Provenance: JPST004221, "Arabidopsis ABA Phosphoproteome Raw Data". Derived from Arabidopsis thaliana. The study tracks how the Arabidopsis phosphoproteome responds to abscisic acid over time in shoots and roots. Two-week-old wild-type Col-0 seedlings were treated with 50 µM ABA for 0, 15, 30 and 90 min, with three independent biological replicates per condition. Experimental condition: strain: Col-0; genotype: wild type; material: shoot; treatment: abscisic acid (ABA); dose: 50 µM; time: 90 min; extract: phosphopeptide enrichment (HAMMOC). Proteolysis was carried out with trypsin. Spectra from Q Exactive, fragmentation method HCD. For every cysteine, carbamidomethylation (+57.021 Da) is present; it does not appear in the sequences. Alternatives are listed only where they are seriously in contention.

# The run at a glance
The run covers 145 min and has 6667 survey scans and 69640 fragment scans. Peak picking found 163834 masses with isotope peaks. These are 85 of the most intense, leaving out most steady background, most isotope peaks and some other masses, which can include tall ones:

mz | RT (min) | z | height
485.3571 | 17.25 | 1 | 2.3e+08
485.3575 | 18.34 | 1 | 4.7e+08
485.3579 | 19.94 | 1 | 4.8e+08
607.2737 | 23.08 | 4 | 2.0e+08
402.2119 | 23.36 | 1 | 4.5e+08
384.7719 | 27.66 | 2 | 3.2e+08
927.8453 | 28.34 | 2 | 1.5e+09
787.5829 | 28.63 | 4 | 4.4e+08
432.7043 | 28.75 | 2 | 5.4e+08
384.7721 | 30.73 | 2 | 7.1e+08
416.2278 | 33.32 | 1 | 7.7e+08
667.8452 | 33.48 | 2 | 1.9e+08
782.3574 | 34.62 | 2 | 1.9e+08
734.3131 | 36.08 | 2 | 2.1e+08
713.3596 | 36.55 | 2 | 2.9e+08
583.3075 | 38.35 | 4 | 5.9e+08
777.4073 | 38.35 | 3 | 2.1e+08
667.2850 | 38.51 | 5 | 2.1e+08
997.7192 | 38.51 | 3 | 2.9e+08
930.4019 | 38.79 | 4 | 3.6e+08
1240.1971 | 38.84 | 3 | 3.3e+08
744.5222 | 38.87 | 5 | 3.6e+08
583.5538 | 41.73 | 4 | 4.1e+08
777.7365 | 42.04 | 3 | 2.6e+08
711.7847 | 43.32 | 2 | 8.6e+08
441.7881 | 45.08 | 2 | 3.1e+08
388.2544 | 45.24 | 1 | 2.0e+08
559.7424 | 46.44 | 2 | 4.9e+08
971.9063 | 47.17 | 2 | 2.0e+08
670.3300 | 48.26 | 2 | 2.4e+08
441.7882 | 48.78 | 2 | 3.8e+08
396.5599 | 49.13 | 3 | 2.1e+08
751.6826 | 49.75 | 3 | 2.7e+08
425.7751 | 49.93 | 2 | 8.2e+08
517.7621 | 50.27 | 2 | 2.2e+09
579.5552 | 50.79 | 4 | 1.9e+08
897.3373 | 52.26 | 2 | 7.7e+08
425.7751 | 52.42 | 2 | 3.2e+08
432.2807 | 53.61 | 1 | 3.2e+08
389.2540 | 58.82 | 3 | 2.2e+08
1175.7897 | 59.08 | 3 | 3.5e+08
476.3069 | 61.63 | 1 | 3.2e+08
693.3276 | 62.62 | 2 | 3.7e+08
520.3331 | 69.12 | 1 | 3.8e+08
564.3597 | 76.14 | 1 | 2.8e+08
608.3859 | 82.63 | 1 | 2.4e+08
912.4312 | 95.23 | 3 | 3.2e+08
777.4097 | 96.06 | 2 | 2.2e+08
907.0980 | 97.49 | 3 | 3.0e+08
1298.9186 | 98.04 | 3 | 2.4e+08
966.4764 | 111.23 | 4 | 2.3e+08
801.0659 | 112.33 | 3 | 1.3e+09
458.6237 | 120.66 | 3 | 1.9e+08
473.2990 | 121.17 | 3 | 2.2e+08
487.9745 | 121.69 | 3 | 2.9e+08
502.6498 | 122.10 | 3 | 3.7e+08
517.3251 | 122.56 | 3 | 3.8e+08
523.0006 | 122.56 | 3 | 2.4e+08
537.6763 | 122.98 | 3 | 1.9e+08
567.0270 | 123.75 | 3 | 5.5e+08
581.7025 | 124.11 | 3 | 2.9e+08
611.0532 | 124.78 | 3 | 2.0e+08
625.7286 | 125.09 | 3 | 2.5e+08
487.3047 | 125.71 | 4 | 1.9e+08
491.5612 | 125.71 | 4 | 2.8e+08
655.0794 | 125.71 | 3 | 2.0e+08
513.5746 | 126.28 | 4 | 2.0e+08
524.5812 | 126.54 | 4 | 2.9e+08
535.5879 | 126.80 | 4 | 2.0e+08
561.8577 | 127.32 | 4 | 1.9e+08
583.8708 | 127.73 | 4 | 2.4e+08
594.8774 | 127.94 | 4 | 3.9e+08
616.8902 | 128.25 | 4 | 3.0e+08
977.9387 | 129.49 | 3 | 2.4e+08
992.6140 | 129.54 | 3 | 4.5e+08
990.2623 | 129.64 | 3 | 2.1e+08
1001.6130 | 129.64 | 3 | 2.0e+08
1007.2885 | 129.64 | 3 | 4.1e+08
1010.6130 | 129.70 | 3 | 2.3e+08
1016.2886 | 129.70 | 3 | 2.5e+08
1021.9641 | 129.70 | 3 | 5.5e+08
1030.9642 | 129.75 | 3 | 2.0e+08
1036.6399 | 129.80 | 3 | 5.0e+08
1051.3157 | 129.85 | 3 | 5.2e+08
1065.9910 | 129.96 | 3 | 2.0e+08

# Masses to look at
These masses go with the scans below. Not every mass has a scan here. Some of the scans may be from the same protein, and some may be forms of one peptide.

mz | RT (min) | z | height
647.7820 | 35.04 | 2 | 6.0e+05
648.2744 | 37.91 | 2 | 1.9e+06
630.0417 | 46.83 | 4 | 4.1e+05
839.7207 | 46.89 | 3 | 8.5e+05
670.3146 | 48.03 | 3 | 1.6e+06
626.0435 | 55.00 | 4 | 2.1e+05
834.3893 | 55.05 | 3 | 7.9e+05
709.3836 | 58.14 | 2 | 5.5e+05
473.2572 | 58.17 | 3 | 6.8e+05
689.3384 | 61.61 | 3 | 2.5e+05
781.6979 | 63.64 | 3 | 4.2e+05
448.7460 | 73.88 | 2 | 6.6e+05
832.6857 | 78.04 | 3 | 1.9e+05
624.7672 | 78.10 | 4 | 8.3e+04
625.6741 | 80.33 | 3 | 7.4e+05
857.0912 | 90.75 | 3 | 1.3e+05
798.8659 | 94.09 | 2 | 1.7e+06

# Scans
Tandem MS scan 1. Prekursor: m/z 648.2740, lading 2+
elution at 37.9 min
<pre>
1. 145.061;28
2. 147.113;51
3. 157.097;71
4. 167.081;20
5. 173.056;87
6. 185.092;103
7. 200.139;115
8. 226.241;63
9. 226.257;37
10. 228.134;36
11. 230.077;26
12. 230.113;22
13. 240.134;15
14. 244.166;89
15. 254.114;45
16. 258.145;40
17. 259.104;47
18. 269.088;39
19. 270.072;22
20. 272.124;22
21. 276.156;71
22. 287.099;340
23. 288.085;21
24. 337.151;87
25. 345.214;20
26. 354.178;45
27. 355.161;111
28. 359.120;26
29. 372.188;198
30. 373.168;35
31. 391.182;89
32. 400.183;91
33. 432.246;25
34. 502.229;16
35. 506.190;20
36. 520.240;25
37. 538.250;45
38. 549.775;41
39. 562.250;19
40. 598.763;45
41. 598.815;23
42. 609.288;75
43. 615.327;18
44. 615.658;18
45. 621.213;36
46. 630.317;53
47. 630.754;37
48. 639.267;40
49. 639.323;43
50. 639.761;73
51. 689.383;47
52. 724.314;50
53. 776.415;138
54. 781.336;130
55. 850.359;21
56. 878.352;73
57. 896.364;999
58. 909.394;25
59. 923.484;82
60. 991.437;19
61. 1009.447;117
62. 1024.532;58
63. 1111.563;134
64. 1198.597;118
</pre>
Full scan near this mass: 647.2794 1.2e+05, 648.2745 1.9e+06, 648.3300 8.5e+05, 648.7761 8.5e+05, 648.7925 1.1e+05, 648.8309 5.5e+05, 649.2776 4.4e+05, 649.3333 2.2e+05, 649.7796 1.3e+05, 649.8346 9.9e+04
Match: GDNIN[Deamidated]GDAFDEK
Estimated probability: 99%
Matched peaks: 145.061 is a(2), 147.113 is y(1), 173.056 is b(2), 200.139 is NI-CO internal, 228.134 is NI internal, 230.077 is DN internal, 258.145 is y(2)-H2O, 259.104 is a(3), 269.088 is b(3)-H2O, 270.072 is b(3)-NH3, 276.156 is y(2), 287.099 is b(3), 288.085 is N[Deamidated]GD internal, 359.120 is N[Deamidated]GDA internal, 372.188 is a(4), 373.168 is y(3)-H2O, 391.182 is y(3), 400.183 is b(4), 520.240 is y(4)-H2O, 538.250 is y(4), 562.250 is y(10)(2+), 609.288 is y(5), 639.267 is parent-H2O(2+), 639.761 is parent-NH3(2+), 724.314 is y(6), 781.336 is y(7), 878.352 is y(8)-H2O, 896.364 is y(8), 991.437 is y(9)-H2O, 1009.447 is y(9)

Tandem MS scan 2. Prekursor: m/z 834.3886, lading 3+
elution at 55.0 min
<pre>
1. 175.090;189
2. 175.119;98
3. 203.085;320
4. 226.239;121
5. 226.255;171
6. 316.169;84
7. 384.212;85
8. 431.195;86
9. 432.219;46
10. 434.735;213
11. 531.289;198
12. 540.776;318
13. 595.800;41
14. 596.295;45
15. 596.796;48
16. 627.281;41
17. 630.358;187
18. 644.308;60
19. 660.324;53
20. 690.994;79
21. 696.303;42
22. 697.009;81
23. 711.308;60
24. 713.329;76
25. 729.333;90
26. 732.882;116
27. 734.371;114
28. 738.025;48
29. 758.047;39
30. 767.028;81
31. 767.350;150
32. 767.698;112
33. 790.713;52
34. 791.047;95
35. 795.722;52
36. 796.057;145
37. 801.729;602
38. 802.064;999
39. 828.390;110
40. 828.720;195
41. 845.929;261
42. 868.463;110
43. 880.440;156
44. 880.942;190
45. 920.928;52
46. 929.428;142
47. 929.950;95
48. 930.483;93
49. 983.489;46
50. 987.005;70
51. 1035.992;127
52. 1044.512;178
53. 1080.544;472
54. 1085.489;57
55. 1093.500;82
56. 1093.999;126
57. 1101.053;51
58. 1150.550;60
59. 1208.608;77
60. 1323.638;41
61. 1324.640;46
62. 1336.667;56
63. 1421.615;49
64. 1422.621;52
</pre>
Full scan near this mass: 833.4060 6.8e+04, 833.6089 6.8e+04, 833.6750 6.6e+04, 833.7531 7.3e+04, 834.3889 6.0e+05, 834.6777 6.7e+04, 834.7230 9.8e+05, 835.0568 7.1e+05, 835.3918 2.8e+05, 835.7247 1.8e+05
Match: MAIDNVS[Phospho]PEKQQPDTHVVQER
Estimated probability: 99%
Matched peaks: 175.090 is a(2), 175.119 is y(1), 203.085 is b(2), 316.169 is b(3), 384.212 is y(6)(2+), 431.195 is b(4), 432.219 is y(3), 434.735 is y(7)(2+), 531.289 is y(4), 540.776 is y(9)(2+), 595.800 is y(10)-H2O(2+), 596.295 is y(10)-NH3(2+), 596.796 is y(10)-NH3(2+) iso1, 627.281 is b(6)-NH3, 630.358 is y(5), 644.308 is b(6), 660.324 is y(11)-NH3(2+), 711.308 is b(12)(2+), 713.329 is b(7)-H3PO4, 729.333 is y(18)(3+), 732.882 is y(12)(2+), 767.028 is y(19)(3+), 790.713 is y(20)(3+), 791.047 is y(20)(3+) iso1, 801.729 is parent-H3PO4(3+), 802.064 is parent-H3PO4(3+) iso1, 828.390 is parent-H2O(3+), 828.720 is parent-NH3(3+), 845.929 is y(14)(2+), 868.463 is y(7), 880.440 is y(15)-H3PO4(2+), 880.942 is y(15)-H3PO4(2+) iso1, 929.428 is y(15)(2+), 983.489 is y(8), 987.005 is y(17)-H3PO4(2+), 1035.992 is y(17)(2+), 1044.512 is y(18)-H3PO4(2+), 1080.544 is y(9), 1093.500 is y(18)(2+), 1093.999 is y(18)(2+) iso1, 1101.053 is y(19)-H3PO4(2+), 1208.608 is y(10), 1323.638 is b(12)-H3PO4, 1324.640 is b(12)-H3PO4 iso1, 1336.667 is y(11), 1421.615 is b(12), 1422.621 is b(12) iso1

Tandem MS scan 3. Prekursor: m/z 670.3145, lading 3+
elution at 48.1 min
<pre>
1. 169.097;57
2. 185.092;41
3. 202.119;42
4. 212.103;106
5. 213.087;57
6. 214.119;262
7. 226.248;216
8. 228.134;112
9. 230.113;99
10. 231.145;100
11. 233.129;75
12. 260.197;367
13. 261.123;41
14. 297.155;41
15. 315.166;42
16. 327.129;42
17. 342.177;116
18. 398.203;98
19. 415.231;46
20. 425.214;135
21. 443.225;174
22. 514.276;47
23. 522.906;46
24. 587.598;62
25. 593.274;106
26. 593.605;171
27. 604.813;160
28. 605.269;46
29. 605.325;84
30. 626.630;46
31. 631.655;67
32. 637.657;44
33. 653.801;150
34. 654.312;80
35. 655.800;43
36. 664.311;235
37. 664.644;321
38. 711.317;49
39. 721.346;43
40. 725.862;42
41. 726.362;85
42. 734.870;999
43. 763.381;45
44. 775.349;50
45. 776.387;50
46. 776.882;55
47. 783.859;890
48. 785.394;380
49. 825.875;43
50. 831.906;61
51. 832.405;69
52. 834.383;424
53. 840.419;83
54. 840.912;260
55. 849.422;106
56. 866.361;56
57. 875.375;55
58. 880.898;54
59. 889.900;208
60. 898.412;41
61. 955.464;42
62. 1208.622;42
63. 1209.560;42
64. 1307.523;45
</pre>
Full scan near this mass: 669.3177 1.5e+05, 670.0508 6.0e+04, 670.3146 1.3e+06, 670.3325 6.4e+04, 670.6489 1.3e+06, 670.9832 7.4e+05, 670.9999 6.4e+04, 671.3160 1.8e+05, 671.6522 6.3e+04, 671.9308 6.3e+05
Match: GGVQTPYPRPHS[Phospho]YNDLK
Estimated probability: 99%
Matched peaks: 202.119 is QT-CO internal, 212.103 is QT-H2O internal, 214.119 is b(3), 228.134 is VQ internal, 230.113 is QT internal, 233.129 is PY-CO internal, 260.197 is y(2), 261.123 is PY internal, 342.177 is b(4), 415.231 is a(5), 425.214 is b(5)-H2O, 443.225 is b(5), 514.276 is PYPR internal, 604.813 is y(10)-H3PO4(2+), 605.269 is y(9)(2+), 637.657 is parent-H3PO4(3+), 653.801 is y(10)(2+), 664.311 is parent-H2O(3+), 664.644 is parent-NH3(3+), 721.346 is y(6)-H3PO4, 734.870 is y(12)-H3PO4(2+), 775.349 is y(12)-NH3(2+), 783.859 is y(12)(2+), 785.394 is y(13)-H3PO4(2+), 825.875 is y(13)-NH3(2+), 834.383 is y(13)(2+), 849.422 is y(14)-H3PO4(2+), 866.361 is b(15)-H2O(2+), 875.375 is b(15)(2+), 889.900 is y(14)-NH3(2+), 898.412 is y(14)(2+), 955.464 is y(8)-H3PO4, 1208.622 is y(10)-H3PO4

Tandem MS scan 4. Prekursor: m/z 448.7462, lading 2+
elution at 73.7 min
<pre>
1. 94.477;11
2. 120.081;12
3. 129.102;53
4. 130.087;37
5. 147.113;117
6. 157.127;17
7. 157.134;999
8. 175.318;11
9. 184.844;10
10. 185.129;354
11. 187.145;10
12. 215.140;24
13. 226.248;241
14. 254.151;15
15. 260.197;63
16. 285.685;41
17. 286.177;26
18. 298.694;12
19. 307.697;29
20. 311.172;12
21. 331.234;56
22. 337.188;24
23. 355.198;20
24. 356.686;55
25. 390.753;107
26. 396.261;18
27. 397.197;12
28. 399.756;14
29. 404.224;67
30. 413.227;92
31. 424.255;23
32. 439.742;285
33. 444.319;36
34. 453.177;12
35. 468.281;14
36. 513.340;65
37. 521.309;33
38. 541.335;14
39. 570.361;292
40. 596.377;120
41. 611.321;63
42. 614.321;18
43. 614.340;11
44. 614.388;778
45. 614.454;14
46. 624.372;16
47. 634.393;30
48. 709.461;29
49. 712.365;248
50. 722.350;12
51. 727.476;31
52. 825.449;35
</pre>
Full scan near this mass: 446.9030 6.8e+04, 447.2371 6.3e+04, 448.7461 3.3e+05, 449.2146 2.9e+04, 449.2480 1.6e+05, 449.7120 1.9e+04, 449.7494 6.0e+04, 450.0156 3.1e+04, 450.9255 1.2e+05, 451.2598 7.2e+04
Match: ALTS[Phospho]LALK
Estimated probability: 99%
Matched peaks: 129.102 is y(1)-H2O, 130.087 is y(1)-NH3, 147.113 is y(1), 157.134 is a(2), 185.129 is b(2), 187.145 is LT-CO internal, 215.140 is LT internal, 260.197 is y(2), 286.177 is b(3), 307.697 is y(6)-H3PO4(2+), 331.234 is y(3), 355.198 is b(4)-H3PO4, 356.686 is y(6)(2+), 399.756 is parent-H3PO4(2+), 404.224 is y(7)-H2O(2+), 413.227 is y(7)(2+), 439.742 is parent-H2O(2+), 444.319 is y(4), 453.177 is b(4), 468.281 is b(5)-H3PO4, 513.340 is y(5)-H3PO4, 611.321 is y(5), 614.388 is y(6)-H3PO4, 712.365 is y(6), 727.476 is y(7)-H3PO4, 825.449 is y(7)

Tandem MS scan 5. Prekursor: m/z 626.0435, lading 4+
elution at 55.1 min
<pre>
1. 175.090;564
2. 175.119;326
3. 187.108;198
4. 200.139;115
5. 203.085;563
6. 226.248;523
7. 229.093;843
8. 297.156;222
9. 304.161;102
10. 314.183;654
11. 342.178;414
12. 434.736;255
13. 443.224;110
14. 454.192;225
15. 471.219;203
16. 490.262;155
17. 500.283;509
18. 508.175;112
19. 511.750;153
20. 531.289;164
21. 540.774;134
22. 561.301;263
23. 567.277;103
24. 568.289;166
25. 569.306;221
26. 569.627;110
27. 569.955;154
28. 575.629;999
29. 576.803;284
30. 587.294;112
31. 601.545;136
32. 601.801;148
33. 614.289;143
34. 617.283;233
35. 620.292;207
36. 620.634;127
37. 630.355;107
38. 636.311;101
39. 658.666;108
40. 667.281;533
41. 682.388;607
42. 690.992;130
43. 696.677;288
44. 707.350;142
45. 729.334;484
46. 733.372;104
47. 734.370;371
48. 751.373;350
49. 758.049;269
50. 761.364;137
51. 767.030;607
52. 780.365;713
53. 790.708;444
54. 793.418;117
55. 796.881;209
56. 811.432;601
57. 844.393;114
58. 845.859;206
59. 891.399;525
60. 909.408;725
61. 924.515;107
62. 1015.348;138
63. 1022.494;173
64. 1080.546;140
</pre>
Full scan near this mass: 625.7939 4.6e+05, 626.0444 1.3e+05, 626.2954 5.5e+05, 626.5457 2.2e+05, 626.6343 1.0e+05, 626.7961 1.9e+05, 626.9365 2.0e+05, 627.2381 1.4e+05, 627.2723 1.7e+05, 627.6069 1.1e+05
The same neutral mass as scan 2, at another charge and at about the same time. Shared peaks include that scan's y(4), y(5), y(7)(2+), y(9), y(9)(2+), y(18)(3+), y(19)(3+) and y(20)(3+).
Match: MAIDNVS[Phospho]PEKQQPDTHVVQER
Estimated probability: 99%
Matched peaks: 175.090 is a(2), 175.119 is y(1), 203.085 is b(2), 304.161 is y(2), 434.736 is y(7)(2+), 531.289 is y(4), 540.774 is y(9)(2+), 601.545 is parent-H3PO4(4+), 601.801 is parent-H3PO4(4+) iso1, 630.355 is y(5), 690.992 is y(17)(3+), 729.334 is y(18)(3+), 767.030 is y(19)(3+), 790.708 is y(20)(3+), 1080.546 is y(9)

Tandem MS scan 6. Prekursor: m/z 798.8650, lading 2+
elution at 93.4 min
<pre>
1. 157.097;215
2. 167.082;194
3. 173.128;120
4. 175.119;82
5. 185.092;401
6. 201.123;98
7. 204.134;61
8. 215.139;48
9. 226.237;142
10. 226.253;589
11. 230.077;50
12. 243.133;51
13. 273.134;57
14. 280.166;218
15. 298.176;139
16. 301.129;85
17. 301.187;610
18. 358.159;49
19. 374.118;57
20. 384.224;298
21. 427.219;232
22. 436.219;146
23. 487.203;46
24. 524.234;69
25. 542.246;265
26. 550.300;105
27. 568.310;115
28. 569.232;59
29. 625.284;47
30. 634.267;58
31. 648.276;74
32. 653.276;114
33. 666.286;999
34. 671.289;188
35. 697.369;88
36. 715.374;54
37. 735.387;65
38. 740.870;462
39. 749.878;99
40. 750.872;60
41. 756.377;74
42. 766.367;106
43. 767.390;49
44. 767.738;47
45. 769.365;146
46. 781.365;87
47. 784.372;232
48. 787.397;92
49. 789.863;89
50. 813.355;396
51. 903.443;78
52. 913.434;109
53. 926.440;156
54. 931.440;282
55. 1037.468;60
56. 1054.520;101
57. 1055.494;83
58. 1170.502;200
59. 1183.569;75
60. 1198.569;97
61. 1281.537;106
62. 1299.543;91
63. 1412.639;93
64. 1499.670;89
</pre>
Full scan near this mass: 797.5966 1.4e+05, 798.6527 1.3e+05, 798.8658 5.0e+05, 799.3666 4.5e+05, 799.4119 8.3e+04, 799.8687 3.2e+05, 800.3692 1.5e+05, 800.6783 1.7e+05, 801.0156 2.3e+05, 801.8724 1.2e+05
Match: PSIEDELFPST[Phospho]PGK
Estimated probability: 90%
Runners-up: PSIEDELFPS[Phospho]TPGK (5%)
Matched peaks, taking the likeliest candidate: 157.097 is a(2), 167.082 is b(2)-H2O, 173.128 is SI-CO internal, 185.092 is b(2), 201.123 is SI internal, 204.134 is y(2), 215.139 is IE-CO internal, 243.133 is IE internal, 280.166 is b(3)-H2O, 298.176 is b(3), 301.187 is y(3), 358.159 is IED internal, 374.118 is EDE internal, 384.224 is y(4)-H3PO4, 427.219 is b(4), 487.203 is IEDE internal, 524.234 is b(5)-H2O, 542.246 is b(5), 568.310 is y(6)-H3PO4, 569.232 is y(5), 648.276 is y(6)-H2O, 653.276 is b(6)-H2O, 666.286 is y(6), 671.289 is b(6), 715.374 is y(7)-H3PO4, 749.878 is parent-H3PO4(2+), 756.377 is a(7), 766.367 is b(7)-H2O, 784.372 is b(7), 789.863 is parent-H2O(2+), 813.355 is y(7), 903.443 is a(8), 913.434 is b(8)-H2O, 926.440 is y(8), 931.440 is b(8), 1037.468 is y(9)-H2O, 1170.502 is y(10), 1198.569 is b(11)-H3PO4, 1281.537 is y(11)-H2O, 1299.543 is y(11), 1412.639 is y(12), 1499.670 is y(13)

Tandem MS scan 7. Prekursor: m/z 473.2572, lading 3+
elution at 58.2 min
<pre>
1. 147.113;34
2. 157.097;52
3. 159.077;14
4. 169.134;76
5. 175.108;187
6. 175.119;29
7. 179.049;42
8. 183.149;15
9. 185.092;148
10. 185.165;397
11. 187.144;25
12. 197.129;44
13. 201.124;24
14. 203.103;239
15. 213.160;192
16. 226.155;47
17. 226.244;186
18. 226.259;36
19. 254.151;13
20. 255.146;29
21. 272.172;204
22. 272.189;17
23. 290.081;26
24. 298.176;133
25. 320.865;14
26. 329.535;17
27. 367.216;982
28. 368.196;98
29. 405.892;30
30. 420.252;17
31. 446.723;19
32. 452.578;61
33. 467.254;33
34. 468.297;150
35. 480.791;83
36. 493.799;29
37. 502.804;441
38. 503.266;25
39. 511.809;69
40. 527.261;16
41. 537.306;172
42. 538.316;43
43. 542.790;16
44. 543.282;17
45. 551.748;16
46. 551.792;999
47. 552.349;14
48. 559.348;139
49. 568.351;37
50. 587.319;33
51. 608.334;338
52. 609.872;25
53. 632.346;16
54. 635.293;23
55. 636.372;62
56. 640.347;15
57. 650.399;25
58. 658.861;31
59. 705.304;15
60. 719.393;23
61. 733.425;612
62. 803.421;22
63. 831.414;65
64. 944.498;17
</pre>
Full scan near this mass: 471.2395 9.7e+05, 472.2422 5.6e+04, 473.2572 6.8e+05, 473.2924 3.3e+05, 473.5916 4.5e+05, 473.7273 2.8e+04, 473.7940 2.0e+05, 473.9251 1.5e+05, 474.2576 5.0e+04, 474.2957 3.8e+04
Match: TTIPIRTS[Phospho]PVPR
Estimated probability: 98%
Matched peaks: 169.134 is PV-CO internal, 175.108 is a(2), 175.119 is y(1), 185.092 is b(2)-H2O, 197.129 is PV internal, 203.103 is b(2), 255.146 is y(2)-NH3, 272.172 is y(2), 298.176 is b(3)-H2O, 368.196 is y(9)(3+), 405.892 is y(10)(3+), 446.723 is y(7)(2+), 467.254 is parent-H2O(3+), 468.297 is y(4), 502.804 is y(9)-H3PO4(2+), 503.266 is y(8)(2+), 542.790 is y(9)-H2O(2+), 543.282 is y(9)-NH3(2+), 551.792 is y(9)(2+), 559.348 is y(10)-H3PO4(2+), 608.334 is y(10)(2+), 609.872 is y(11)-H3PO4(2+), 635.293 is y(5), 658.861 is y(11)(2+)

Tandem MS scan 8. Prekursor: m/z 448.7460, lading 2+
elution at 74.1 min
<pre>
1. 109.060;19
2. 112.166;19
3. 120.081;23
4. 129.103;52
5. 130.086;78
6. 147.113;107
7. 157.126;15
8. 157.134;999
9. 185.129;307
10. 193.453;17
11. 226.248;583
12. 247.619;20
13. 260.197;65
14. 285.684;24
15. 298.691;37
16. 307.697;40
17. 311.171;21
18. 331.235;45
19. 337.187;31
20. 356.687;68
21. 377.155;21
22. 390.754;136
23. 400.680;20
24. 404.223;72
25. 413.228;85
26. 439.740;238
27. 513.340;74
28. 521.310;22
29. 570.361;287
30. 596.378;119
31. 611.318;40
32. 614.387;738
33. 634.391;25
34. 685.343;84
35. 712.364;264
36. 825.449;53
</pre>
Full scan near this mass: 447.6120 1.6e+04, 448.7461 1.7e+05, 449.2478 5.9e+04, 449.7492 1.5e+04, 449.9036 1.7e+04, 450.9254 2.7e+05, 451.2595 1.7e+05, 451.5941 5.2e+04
Same precursor as scan 4 and at about the same time. The peaks in common include scan 4's y(1), y(2), y(3), y(5), y(6), y(6)(2+), y(7) and y(7)(2+).
Match: ALTS[Phospho]LALK
Estimated probability: 99%
Matched peaks: 129.103 is y(1)-H2O, 130.086 is y(1)-NH3, 147.113 is y(1), 157.134 is a(2), 185.129 is b(2), 260.197 is y(2), 307.697 is y(6)-H3PO4(2+), 331.235 is y(3), 356.687 is y(6)(2+), 404.223 is y(7)-H2O(2+), 413.228 is y(7)(2+), 439.740 is parent-H2O(2+), 513.340 is y(5)-H3PO4, 611.318 is y(5), 614.387 is y(6)-H3PO4, 712.364 is y(6), 825.449 is y(7)

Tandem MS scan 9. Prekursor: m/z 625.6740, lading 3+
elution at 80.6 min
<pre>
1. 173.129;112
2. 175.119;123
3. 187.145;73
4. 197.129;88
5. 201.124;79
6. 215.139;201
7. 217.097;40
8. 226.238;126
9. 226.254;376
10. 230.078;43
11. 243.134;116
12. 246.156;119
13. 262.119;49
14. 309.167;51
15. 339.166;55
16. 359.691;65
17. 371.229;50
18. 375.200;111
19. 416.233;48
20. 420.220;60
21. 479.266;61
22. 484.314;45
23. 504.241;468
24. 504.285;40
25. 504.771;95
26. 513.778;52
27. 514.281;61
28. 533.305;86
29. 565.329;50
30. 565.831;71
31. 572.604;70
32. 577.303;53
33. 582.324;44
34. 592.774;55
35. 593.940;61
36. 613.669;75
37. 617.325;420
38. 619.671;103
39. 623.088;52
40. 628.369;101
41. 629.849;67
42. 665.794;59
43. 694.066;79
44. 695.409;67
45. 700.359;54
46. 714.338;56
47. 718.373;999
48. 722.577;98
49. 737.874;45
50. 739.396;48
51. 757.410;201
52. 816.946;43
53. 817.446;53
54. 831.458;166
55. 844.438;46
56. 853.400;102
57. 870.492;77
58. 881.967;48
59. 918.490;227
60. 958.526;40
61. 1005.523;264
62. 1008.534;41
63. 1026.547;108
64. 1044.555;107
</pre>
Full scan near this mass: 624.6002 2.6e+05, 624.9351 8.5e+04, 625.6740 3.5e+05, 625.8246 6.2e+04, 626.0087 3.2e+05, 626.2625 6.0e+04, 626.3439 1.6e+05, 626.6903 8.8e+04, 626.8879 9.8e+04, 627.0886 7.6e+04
Match: IEKIGSEISSLTLEEAR
Estimated probability: 99%
Matched peaks: 173.129 is IS-CO internal, 175.119 is y(1), 201.124 is IS internal, 215.139 is a(2), 243.134 is b(2), 246.156 is y(2), 309.167 is y(5)(2+), 359.691 is y(6)(2+), 371.229 is b(3), 375.200 is y(3), 416.233 is y(7)(2+), 479.266 is b(9)(2+), 484.314 is b(4), 504.241 is y(4), 513.778 is b(10)-H2O(2+), 514.281 is b(10)-H2O(2+) iso1, 617.325 is y(5), 619.671 is parent-H2O(3+), 628.369 is b(6), 629.849 is b(12)(2+), 700.359 is y(6)-H2O, 718.373 is y(6), 739.396 is b(7)-H2O, 757.410 is b(7), 816.946 is y(15)(2+), 817.446 is y(15)(2+) iso1, 831.458 is y(7), 870.492 is b(8), 918.490 is y(8), 1005.523 is y(9), 1026.547 is b(10)-H2O, 1044.555 is b(10)

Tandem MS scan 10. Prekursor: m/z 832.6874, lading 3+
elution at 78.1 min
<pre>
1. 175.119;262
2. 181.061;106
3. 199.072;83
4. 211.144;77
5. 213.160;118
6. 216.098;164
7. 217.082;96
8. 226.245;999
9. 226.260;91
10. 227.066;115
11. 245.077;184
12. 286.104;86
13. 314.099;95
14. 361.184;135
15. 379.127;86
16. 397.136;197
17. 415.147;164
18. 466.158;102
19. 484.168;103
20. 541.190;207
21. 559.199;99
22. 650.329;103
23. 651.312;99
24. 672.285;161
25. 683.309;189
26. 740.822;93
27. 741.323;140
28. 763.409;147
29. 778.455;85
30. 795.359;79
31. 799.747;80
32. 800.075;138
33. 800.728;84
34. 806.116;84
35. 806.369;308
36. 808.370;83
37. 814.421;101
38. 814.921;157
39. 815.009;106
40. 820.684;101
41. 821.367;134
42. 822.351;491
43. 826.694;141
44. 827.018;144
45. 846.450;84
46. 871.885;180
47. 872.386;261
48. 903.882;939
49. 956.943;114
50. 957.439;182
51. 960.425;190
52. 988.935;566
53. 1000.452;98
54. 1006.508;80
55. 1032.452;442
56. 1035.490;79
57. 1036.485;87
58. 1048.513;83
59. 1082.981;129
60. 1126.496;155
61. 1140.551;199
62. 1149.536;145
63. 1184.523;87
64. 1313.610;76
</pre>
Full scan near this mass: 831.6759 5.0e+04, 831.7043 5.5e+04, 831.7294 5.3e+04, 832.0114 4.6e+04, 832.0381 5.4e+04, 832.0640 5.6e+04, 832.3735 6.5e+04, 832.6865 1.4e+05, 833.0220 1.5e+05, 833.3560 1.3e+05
Match: EDSTSGLYYDCSAHM[Oxidation]LW[Trp->Kynurenin]VGER
Estimated probability: 85%
Matched peaks: 175.119 is y(1), 217.082 is a(2), 227.066 is b(2)-H2O, 245.077 is b(2), 314.099 is b(3)-H2O, 361.184 is y(3), 415.147 is b(4)-H2O, 559.199 is b(6)-H2O, 650.329 is y(5), 672.285 is b(7)-H2O, 683.309 is y(11)(2+), 740.822 is y(12)(2+), 741.323 is y(12)(2+) iso1, 763.409 is y(6), 822.351 is y(13)(2+), 827.018 is parent-NH3(3+), 846.450 is y(7)-CH4SO, 871.885 is y(14)-CH4SO(2+), 872.386 is y(14)-CH4SO(2+) iso1, 903.882 is y(14)(2+), 956.943 is y(16)-CH4SO(2+), 957.439 is y(16)-CH4SO(2+) iso1, 960.425 is y(15)(2+), 988.935 is y(16)(2+), 1000.452 is y(17)-CH4SO(2+), 1032.452 is y(17)(2+), 1082.981 is y(18)(2+), 1126.496 is y(19)(2+)

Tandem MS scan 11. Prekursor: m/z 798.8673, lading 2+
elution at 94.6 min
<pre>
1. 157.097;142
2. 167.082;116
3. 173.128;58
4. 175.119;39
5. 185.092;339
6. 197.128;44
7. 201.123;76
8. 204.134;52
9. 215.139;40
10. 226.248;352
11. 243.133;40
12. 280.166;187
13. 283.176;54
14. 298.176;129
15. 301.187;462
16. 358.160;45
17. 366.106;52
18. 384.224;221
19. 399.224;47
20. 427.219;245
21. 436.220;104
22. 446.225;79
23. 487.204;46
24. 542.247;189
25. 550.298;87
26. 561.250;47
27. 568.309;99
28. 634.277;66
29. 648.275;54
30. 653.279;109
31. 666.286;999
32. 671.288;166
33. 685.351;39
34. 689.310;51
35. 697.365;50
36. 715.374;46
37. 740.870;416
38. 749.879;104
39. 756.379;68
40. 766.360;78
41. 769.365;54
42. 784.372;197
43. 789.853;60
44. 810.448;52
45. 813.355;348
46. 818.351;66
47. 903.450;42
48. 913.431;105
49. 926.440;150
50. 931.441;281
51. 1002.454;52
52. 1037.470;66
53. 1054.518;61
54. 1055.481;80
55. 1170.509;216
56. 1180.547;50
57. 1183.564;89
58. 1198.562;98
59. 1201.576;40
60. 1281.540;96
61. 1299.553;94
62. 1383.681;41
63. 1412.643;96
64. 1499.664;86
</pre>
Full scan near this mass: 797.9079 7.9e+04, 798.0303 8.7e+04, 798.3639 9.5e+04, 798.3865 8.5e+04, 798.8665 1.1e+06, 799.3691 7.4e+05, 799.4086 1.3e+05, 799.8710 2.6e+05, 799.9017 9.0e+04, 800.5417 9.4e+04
Same precursor as scan 6. Recurring here: scan 6's y(3), y(6), y(7), y(8), y(10), y(11), y(12) and y(13).
Match: PSIEDELFPST[Phospho]PGK
Estimated probability: 95%
Matched peaks: 157.097 is a(2), 167.082 is b(2)-H2O, 173.128 is SI-CO internal, 185.092 is b(2), 201.123 is SI internal, 204.134 is y(2), 215.139 is IE-CO internal, 243.133 is IE internal, 280.166 is b(3)-H2O, 283.176 is y(3)-H2O, 298.176 is b(3), 301.187 is y(3), 358.160 is IED internal, 366.106 is PST[Phospho] internal, 384.224 is y(4)-H3PO4, 399.224 is a(4), 427.219 is b(4), 487.204 is IEDE internal, 542.247 is b(5), 568.309 is y(6)-H3PO4, 648.275 is y(6)-H2O, 653.279 is b(6)-H2O, 666.286 is y(6), 671.288 is b(6), 715.374 is y(7)-H3PO4, 749.879 is parent-H3PO4(2+), 756.379 is a(7), 766.360 is b(7)-H2O, 784.372 is b(7), 789.853 is parent-H2O(2+), 813.355 is y(7), 903.450 is a(8), 913.431 is b(8)-H2O, 926.440 is y(8), 931.441 is b(8), 1037.470 is y(9)-H2O, 1055.481 is y(9), 1170.509 is y(10), 1198.562 is b(11)-H3PO4, 1201.576 is y(11)-H3PO4, 1281.540 is y(11)-H2O, 1299.553 is y(11), 1412.643 is y(12), 1499.664 is y(13)

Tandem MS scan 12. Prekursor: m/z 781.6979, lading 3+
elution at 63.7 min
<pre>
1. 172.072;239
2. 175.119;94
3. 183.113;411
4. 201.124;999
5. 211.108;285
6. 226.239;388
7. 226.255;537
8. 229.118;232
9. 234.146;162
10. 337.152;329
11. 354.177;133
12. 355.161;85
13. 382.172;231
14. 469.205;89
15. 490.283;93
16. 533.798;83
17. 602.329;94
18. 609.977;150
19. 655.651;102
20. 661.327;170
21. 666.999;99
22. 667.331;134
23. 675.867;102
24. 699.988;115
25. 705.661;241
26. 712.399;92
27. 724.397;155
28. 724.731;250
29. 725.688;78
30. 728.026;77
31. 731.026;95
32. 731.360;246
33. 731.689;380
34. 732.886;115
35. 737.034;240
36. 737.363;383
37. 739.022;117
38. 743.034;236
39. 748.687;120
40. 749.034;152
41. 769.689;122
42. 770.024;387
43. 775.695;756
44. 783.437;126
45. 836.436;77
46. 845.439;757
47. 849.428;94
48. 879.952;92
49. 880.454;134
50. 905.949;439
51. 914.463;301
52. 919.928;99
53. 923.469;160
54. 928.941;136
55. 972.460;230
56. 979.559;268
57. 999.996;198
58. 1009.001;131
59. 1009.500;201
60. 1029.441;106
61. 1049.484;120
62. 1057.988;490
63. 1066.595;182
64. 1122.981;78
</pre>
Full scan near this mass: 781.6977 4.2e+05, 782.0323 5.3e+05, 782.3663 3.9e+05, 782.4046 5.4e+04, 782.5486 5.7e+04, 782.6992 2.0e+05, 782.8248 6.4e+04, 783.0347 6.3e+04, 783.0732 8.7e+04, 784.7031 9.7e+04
Match: EVGNSS[Phospho]PQNFHSPVAHDLISK
Estimated probability: 99%
Matched peaks: 172.072 is GN internal, 201.124 is a(2), 211.108 is b(2)-H2O, 229.118 is b(2), 234.146 is y(2), 382.172 is b(4)-H2O, 469.205 is b(5)-H2O, 490.283 is y(9)(2+), 533.798 is y(10)(2+), 602.329 is y(11)(2+), 675.867 is y(12)(2+), 705.661 is y(19)(3+), 712.399 is y(6), 732.886 is y(13)(2+), 749.034 is parent-H3PO4(3+), 775.695 is parent-H2O(3+), 783.437 is y(7), 836.436 is y(15)-H2O(2+), 845.439 is y(15)(2+), 879.952 is y(16)-H3PO4(2+), 880.454 is y(16)-H3PO4(2+) iso1, 919.928 is y(16)-H2O(2+), 923.469 is y(17)-H3PO4(2+), 928.941 is y(16)(2+), 972.460 is y(17)(2+), 979.559 is y(9), 1009.001 is y(19)-H3PO4(2+), 1009.500 is y(19)-H3PO4(2+) iso1, 1049.484 is y(19)-NH3(2+), 1057.988 is y(19)(2+), 1066.595 is y(10)

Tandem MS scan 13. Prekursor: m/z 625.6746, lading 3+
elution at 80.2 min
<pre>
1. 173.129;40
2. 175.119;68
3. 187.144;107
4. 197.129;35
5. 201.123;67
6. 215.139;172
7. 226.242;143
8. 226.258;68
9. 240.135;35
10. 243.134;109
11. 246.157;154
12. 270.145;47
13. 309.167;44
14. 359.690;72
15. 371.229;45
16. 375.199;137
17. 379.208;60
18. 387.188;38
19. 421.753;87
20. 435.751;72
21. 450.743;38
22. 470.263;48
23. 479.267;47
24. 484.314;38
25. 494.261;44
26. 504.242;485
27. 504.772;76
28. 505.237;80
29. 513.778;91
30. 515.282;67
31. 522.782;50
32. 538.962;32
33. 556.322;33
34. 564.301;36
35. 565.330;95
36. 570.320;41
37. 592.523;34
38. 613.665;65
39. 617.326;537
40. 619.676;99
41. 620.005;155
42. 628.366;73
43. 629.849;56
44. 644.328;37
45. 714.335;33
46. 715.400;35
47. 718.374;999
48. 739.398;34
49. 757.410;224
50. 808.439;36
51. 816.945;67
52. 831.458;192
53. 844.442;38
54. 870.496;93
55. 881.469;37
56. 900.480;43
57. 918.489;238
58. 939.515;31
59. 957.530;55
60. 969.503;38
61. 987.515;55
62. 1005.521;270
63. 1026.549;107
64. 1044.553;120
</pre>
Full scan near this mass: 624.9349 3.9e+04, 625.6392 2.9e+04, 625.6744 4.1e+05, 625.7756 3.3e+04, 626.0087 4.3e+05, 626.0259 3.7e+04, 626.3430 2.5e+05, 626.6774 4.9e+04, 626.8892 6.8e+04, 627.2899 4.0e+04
The same precursor as scan 9 and at about the same time. Recurring here: scan 9's y(5), y(5)(2+), y(6), y(6)(2+), y(7), y(8), y(9) and y(15)(2+).
Match: IEKIGSEISSLTLEEAR
Estimated probability: 99%
Matched peaks: 173.129 is IS-CO internal, 175.119 is y(1), 201.123 is IS internal, 215.139 is a(2), 243.134 is b(2), 246.157 is y(2), 309.167 is y(5)(2+), 359.690 is y(6)(2+), 371.229 is b(3), 375.199 is y(3), 379.208 is b(7)(2+), 387.188 is IGSE internal, 435.751 is b(8)(2+), 450.743 is y(8)-H2O(2+), 470.263 is b(9)-H2O(2+), 479.267 is b(9)(2+), 484.314 is b(4), 494.261 is y(9)-H2O(2+), 504.242 is y(4), 513.778 is b(10)-H2O(2+), 522.782 is b(10)(2+), 570.320 is b(11)-H2O(2+), 617.326 is y(5), 619.676 is parent-H2O(3+), 620.005 is parent-NH3(3+), 628.366 is b(6), 629.849 is b(12)(2+), 718.374 is y(6), 739.398 is b(7)-H2O, 757.410 is b(7), 808.439 is y(15)-NH3(2+), 816.945 is y(15)(2+), 831.458 is y(7), 870.496 is b(8), 881.469 is y(16)(2+), 900.480 is y(8)-H2O, 918.489 is y(8), 939.515 is b(9)-H2O, 957.530 is b(9), 987.515 is y(9)-H2O, 1005.521 is y(9), 1026.549 is b(10)-H2O, 1044.553 is b(10)

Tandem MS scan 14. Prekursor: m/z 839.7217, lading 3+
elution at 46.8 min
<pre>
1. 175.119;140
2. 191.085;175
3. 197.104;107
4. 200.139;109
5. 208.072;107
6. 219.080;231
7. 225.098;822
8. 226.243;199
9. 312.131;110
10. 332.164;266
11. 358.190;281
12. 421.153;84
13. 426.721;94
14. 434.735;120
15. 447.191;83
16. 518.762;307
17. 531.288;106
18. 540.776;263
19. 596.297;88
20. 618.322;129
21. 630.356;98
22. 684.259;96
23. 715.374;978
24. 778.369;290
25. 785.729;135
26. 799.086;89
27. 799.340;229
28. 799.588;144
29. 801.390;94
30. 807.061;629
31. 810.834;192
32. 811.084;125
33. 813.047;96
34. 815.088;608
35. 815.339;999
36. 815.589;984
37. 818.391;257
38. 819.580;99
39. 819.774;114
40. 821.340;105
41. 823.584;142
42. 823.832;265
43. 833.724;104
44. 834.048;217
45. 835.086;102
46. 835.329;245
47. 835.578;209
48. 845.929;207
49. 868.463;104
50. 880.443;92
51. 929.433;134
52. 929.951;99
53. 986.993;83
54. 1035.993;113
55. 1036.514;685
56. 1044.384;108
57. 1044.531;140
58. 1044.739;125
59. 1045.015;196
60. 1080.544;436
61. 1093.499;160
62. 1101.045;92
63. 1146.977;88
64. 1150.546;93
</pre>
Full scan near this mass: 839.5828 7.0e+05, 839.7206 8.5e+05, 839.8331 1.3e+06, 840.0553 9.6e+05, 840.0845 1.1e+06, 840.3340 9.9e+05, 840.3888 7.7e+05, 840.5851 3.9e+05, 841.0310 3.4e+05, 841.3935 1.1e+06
Compared with scan 5, the neutral mass is about 16.00 Da heavier. Shared peaks include scan 5's y(1), y(4), y(5), y(7)(2+), y(9) and y(9)(2+). Moved by the same mass: scan 5's b(2) to 219.080.
Match: M[Oxidation]AIDNVS[Phospho]PEKQQPDTHVVQER
Estimated probability: 99%
Matched peaks: 175.119 is y(1), 191.085 is a(2), 219.080 is b(2), 332.164 is b(3), 434.735 is y(7)(2+), 447.191 is b(4), 531.288 is y(4), 540.776 is y(9)(2+), 596.297 is y(10)-NH3(2+), 630.356 is y(5), 807.061 is parent-H3PO4(3+), 818.391 is parent-CH4SO(3+), 834.048 is parent-NH3(3+), 845.929 is y(14)(2+), 868.463 is y(7), 880.443 is y(15)-H3PO4(2+), 929.433 is y(15)(2+), 986.993 is y(17)-H3PO4(2+), 1035.993 is y(17)(2+), 1080.544 is y(9), 1093.499 is y(18)(2+), 1101.045 is y(19)-H3PO4(2+)

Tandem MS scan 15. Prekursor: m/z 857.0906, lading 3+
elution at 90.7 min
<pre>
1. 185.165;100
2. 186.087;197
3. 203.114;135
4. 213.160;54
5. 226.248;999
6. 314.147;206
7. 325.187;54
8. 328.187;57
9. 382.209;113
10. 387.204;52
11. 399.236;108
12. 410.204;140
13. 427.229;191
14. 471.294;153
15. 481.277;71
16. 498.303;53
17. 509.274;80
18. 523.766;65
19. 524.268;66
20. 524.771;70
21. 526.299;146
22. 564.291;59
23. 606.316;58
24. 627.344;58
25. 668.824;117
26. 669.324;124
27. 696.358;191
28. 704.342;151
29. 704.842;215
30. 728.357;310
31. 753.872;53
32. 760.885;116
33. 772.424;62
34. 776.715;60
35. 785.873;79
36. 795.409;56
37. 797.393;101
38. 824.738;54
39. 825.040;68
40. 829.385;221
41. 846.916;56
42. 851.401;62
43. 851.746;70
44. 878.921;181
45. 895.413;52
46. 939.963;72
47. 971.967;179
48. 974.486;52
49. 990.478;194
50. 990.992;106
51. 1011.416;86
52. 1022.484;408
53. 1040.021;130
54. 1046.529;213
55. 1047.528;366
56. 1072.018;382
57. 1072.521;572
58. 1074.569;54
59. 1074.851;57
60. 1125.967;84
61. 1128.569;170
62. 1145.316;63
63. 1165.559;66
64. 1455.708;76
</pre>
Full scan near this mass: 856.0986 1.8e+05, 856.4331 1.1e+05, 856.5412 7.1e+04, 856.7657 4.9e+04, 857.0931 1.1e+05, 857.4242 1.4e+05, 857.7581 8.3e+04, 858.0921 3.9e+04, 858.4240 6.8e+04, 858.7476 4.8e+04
Match: GAGQIVTWVSDPM[Oxidation]HGNTIM[Oxidation]APGGLK
Estimated probability: 99%
Matched peaks: 186.087 is b(3), 314.147 is b(4), 325.187 is PGGL internal, 387.204 is VTW internal, 399.236 is a(5), 410.204 is b(5)-NH3, 427.229 is b(5), 471.294 is y(5), 498.303 is a(6), 509.274 is y(10)(2+), 526.299 is b(6), 606.316 is y(12)(2+), 627.344 is b(7), 696.358 is y(14)-CH4SO(2+), 728.357 is y(14)(2+), 753.872 is y(15)-CH4SO(2+), 785.873 is y(15)(2+), 795.409 is b(8)-H2O, 797.393 is y(16)-CH4SO(2+), 829.385 is y(16)(2+), 878.921 is y(17)(2+), 939.963 is y(18)-CH4SO(2+), 971.967 is y(18)(2+), 1022.484 is y(19)(2+), 1040.021 is y(20)-CH4SO(2+), 1072.018 is y(20)(2+), 1072.521 is y(20)(2+) iso1, 1074.569 is y(11), 1128.569 is y(21)(2+), 1455.708 is y(14)

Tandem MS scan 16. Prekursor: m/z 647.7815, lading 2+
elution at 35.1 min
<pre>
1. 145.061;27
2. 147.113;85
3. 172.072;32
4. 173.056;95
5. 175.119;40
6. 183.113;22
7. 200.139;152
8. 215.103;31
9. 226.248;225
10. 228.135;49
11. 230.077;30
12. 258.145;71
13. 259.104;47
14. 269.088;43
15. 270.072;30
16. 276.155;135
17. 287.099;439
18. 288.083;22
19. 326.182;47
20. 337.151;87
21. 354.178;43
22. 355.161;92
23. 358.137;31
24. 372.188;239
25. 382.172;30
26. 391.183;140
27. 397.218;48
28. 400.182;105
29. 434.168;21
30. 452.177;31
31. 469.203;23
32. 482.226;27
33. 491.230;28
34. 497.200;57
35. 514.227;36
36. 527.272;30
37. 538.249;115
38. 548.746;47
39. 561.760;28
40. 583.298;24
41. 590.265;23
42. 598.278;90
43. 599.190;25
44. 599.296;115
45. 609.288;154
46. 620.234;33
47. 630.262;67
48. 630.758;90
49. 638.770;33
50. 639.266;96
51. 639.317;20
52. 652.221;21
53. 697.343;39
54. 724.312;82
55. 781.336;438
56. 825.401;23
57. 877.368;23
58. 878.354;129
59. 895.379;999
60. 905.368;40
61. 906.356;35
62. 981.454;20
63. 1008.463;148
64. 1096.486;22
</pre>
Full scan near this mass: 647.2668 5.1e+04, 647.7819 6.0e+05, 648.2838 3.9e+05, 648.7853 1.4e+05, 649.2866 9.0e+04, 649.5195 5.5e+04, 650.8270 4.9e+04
Against scan 1, the neutral mass is about 0.98 Da lighter. Recurring here: scan 1's b(4), y(1), y(2), y(3), y(4), y(5), y(6) and y(7). Shifted by that mass, divided by the ion's charge: that scan's y(8) to 895.379, y(9) to 1008.463, y(10)(2+) to 561.760.
Match: GDNINGDAFDEK
Estimated probability: 99%
Matched peaks: 145.061 is a(2), 147.113 is y(1), 172.072 is NG internal, 173.056 is b(2), 200.139 is NI-CO internal, 228.135 is NI internal, 230.077 is DN internal, 258.145 is y(2)-H2O, 259.104 is a(3), 269.088 is b(3)-H2O, 270.072 is b(3)-NH3, 276.155 is y(2), 287.099 is b(3), 358.137 is NGDA internal, 372.188 is a(4), 382.172 is b(4)-H2O, 391.183 is y(3), 400.182 is b(4), 497.200 is b(5)-NH3, 514.227 is b(5), 538.249 is y(4), 561.760 is y(10)(2+), 609.288 is y(5), 638.770 is parent-H2O(2+), 639.266 is parent-NH3(2+), 724.312 is y(6), 781.336 is y(7), 877.368 is y(8)-H2O, 878.354 is y(8)-NH3, 895.379 is y(8), 1008.463 is y(9)

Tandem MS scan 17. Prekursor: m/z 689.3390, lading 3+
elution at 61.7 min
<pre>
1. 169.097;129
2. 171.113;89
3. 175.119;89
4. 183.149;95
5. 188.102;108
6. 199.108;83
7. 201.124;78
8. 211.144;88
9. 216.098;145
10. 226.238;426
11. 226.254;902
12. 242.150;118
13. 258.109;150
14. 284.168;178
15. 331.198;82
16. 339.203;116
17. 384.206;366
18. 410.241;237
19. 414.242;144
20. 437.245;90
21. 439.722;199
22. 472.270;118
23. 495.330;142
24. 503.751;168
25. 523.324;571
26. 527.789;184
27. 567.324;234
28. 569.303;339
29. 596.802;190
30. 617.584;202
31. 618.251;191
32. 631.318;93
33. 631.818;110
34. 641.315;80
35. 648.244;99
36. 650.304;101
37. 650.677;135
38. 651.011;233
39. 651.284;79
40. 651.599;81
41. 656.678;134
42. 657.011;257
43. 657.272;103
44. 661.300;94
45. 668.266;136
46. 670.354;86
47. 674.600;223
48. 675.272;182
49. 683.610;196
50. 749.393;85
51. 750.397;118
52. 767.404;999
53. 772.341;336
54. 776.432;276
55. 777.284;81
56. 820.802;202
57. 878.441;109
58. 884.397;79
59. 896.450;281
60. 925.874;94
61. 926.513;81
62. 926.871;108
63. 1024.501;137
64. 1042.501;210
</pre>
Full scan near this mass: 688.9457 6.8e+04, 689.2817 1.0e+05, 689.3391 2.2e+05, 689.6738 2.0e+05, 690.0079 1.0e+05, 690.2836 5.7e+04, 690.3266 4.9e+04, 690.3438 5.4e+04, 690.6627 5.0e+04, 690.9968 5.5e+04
Match: APLQIPSS[Phospho]PAQEPTPTSHK
Estimated probability: 90%
Runners-up: APLQIPS[Phospho]SPAQEPTPTSHK (5%)
Matched peaks, taking the likeliest candidate: 169.097 is b(2), 171.113 is PT-CO internal, 183.149 is PL-CO internal, 199.108 is PT internal, 211.144 is PL internal, 242.150 is LQ internal, 258.109 is QE internal, 284.168 is y(2), 339.203 is PLQ internal, 384.206 is y(7)(2+), 410.241 is b(4), 439.722 is y(8)-H2O(2+), 495.330 is a(5), 503.751 is y(9)-H2O(2+), 523.324 is b(5), 569.303 is y(5), 596.802 is y(11)(2+), 631.318 is y(12)-H3PO4(2+), 631.818 is y(12)-H3PO4(2+) iso1, 648.244 is PSS[Phospho]PAQ internal, 656.678 is parent-H3PO4(3+), 657.011 is parent-H3PO4(3+) iso1, 670.354 is y(6), 749.393 is y(7)-H2O, 767.404 is y(7), 772.341 is y(14)(2+), 776.432 is b(8)-H3PO4, 878.441 is y(8)-H2O, 884.397 is y(16)-NH3(2+), 896.450 is y(8), 1024.501 is y(9), 1042.501 is b(10)

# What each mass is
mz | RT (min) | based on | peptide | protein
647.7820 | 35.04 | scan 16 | GDNINGDAFDEK | DHS2
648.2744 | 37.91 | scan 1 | GDNIN[Deamidated]GDAFDEK | DHS2
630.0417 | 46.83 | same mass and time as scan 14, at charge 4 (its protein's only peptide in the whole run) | M[Oxidation]AIDNVS[Phospho]PEKQQPDTHVVQER | BLI (rests on one peptide)
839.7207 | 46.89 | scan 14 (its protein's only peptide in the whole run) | M[Oxidation]AIDNVS[Phospho]PEKQQPDTHVVQER | BLI (rests on one peptide)
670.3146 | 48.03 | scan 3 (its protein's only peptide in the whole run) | GGVQTPYPRPHS[Phospho]YNDLK | IRE4 (rests on one peptide)
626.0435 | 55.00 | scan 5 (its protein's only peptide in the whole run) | MAIDNVS[Phospho]PEKQQPDTHVVQER | BLI (rests on one peptide)
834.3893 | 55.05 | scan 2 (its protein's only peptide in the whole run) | MAIDNVS[Phospho]PEKQQPDTHVVQER | BLI (rests on one peptide)
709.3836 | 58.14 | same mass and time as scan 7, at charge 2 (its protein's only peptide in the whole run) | TTIPIRTS[Phospho]PVPR | hypothetical protein (A0A178V3B5) (rests on one peptide)
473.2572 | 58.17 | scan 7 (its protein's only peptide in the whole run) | TTIPIRTS[Phospho]PVPR | hypothetical protein (A0A178V3B5) (rests on one peptide)
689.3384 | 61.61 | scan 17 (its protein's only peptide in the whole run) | APLQIPSS[Phospho]PAQEPTPTSHK (site uncertain) | Integral membrane hemolysin-III-like protein (A0A654FWL8) (rests on one peptide)
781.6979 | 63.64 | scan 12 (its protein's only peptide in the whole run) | EVGNSS[Phospho]PQNFHSPVAHDLISK | APC1 (rests on one peptide)
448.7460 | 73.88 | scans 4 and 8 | ALTS[Phospho]LALK | RPL12A (or a close relative)
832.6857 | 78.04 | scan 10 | EDSTSGLYYDCSAHM[Oxidation]LW[Trp->Kynurenin]VGER | DHS2
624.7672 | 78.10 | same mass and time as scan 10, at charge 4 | EDSTSGLYYDCSAHM[Oxidation]LW[Trp->Kynurenin]VGER | DHS2
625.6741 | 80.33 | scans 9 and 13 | IEKIGSEISSLTLEEAR | RPL12A (or a close relative)
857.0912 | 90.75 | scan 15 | GAGQIVTWVSDPM[Oxidation]HGNTIM[Oxidation]APGGLK | DHS2
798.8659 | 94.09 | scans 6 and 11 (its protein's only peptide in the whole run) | PSIEDELFPST[Phospho]PGK | GAE1 (rests on one peptide)

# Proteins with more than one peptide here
- Scans 1, 10, 15 and 16: 3 peptides of Phospho-2-dehydro-3-deoxyheptonate aldolase 2, chloroplastic (DHS2, Q00218). These scans cover residues 181-192, 295-315 and 387-411 of its 507 residues.
- Scans 4, 8, 9 and 13: 2 peptides of Large ribosomal subunit protein bL12cz (RPL12A, P36210). These scans cover residues 66-82 and 145-152 of its 191 residues. Each could also come from a close relative.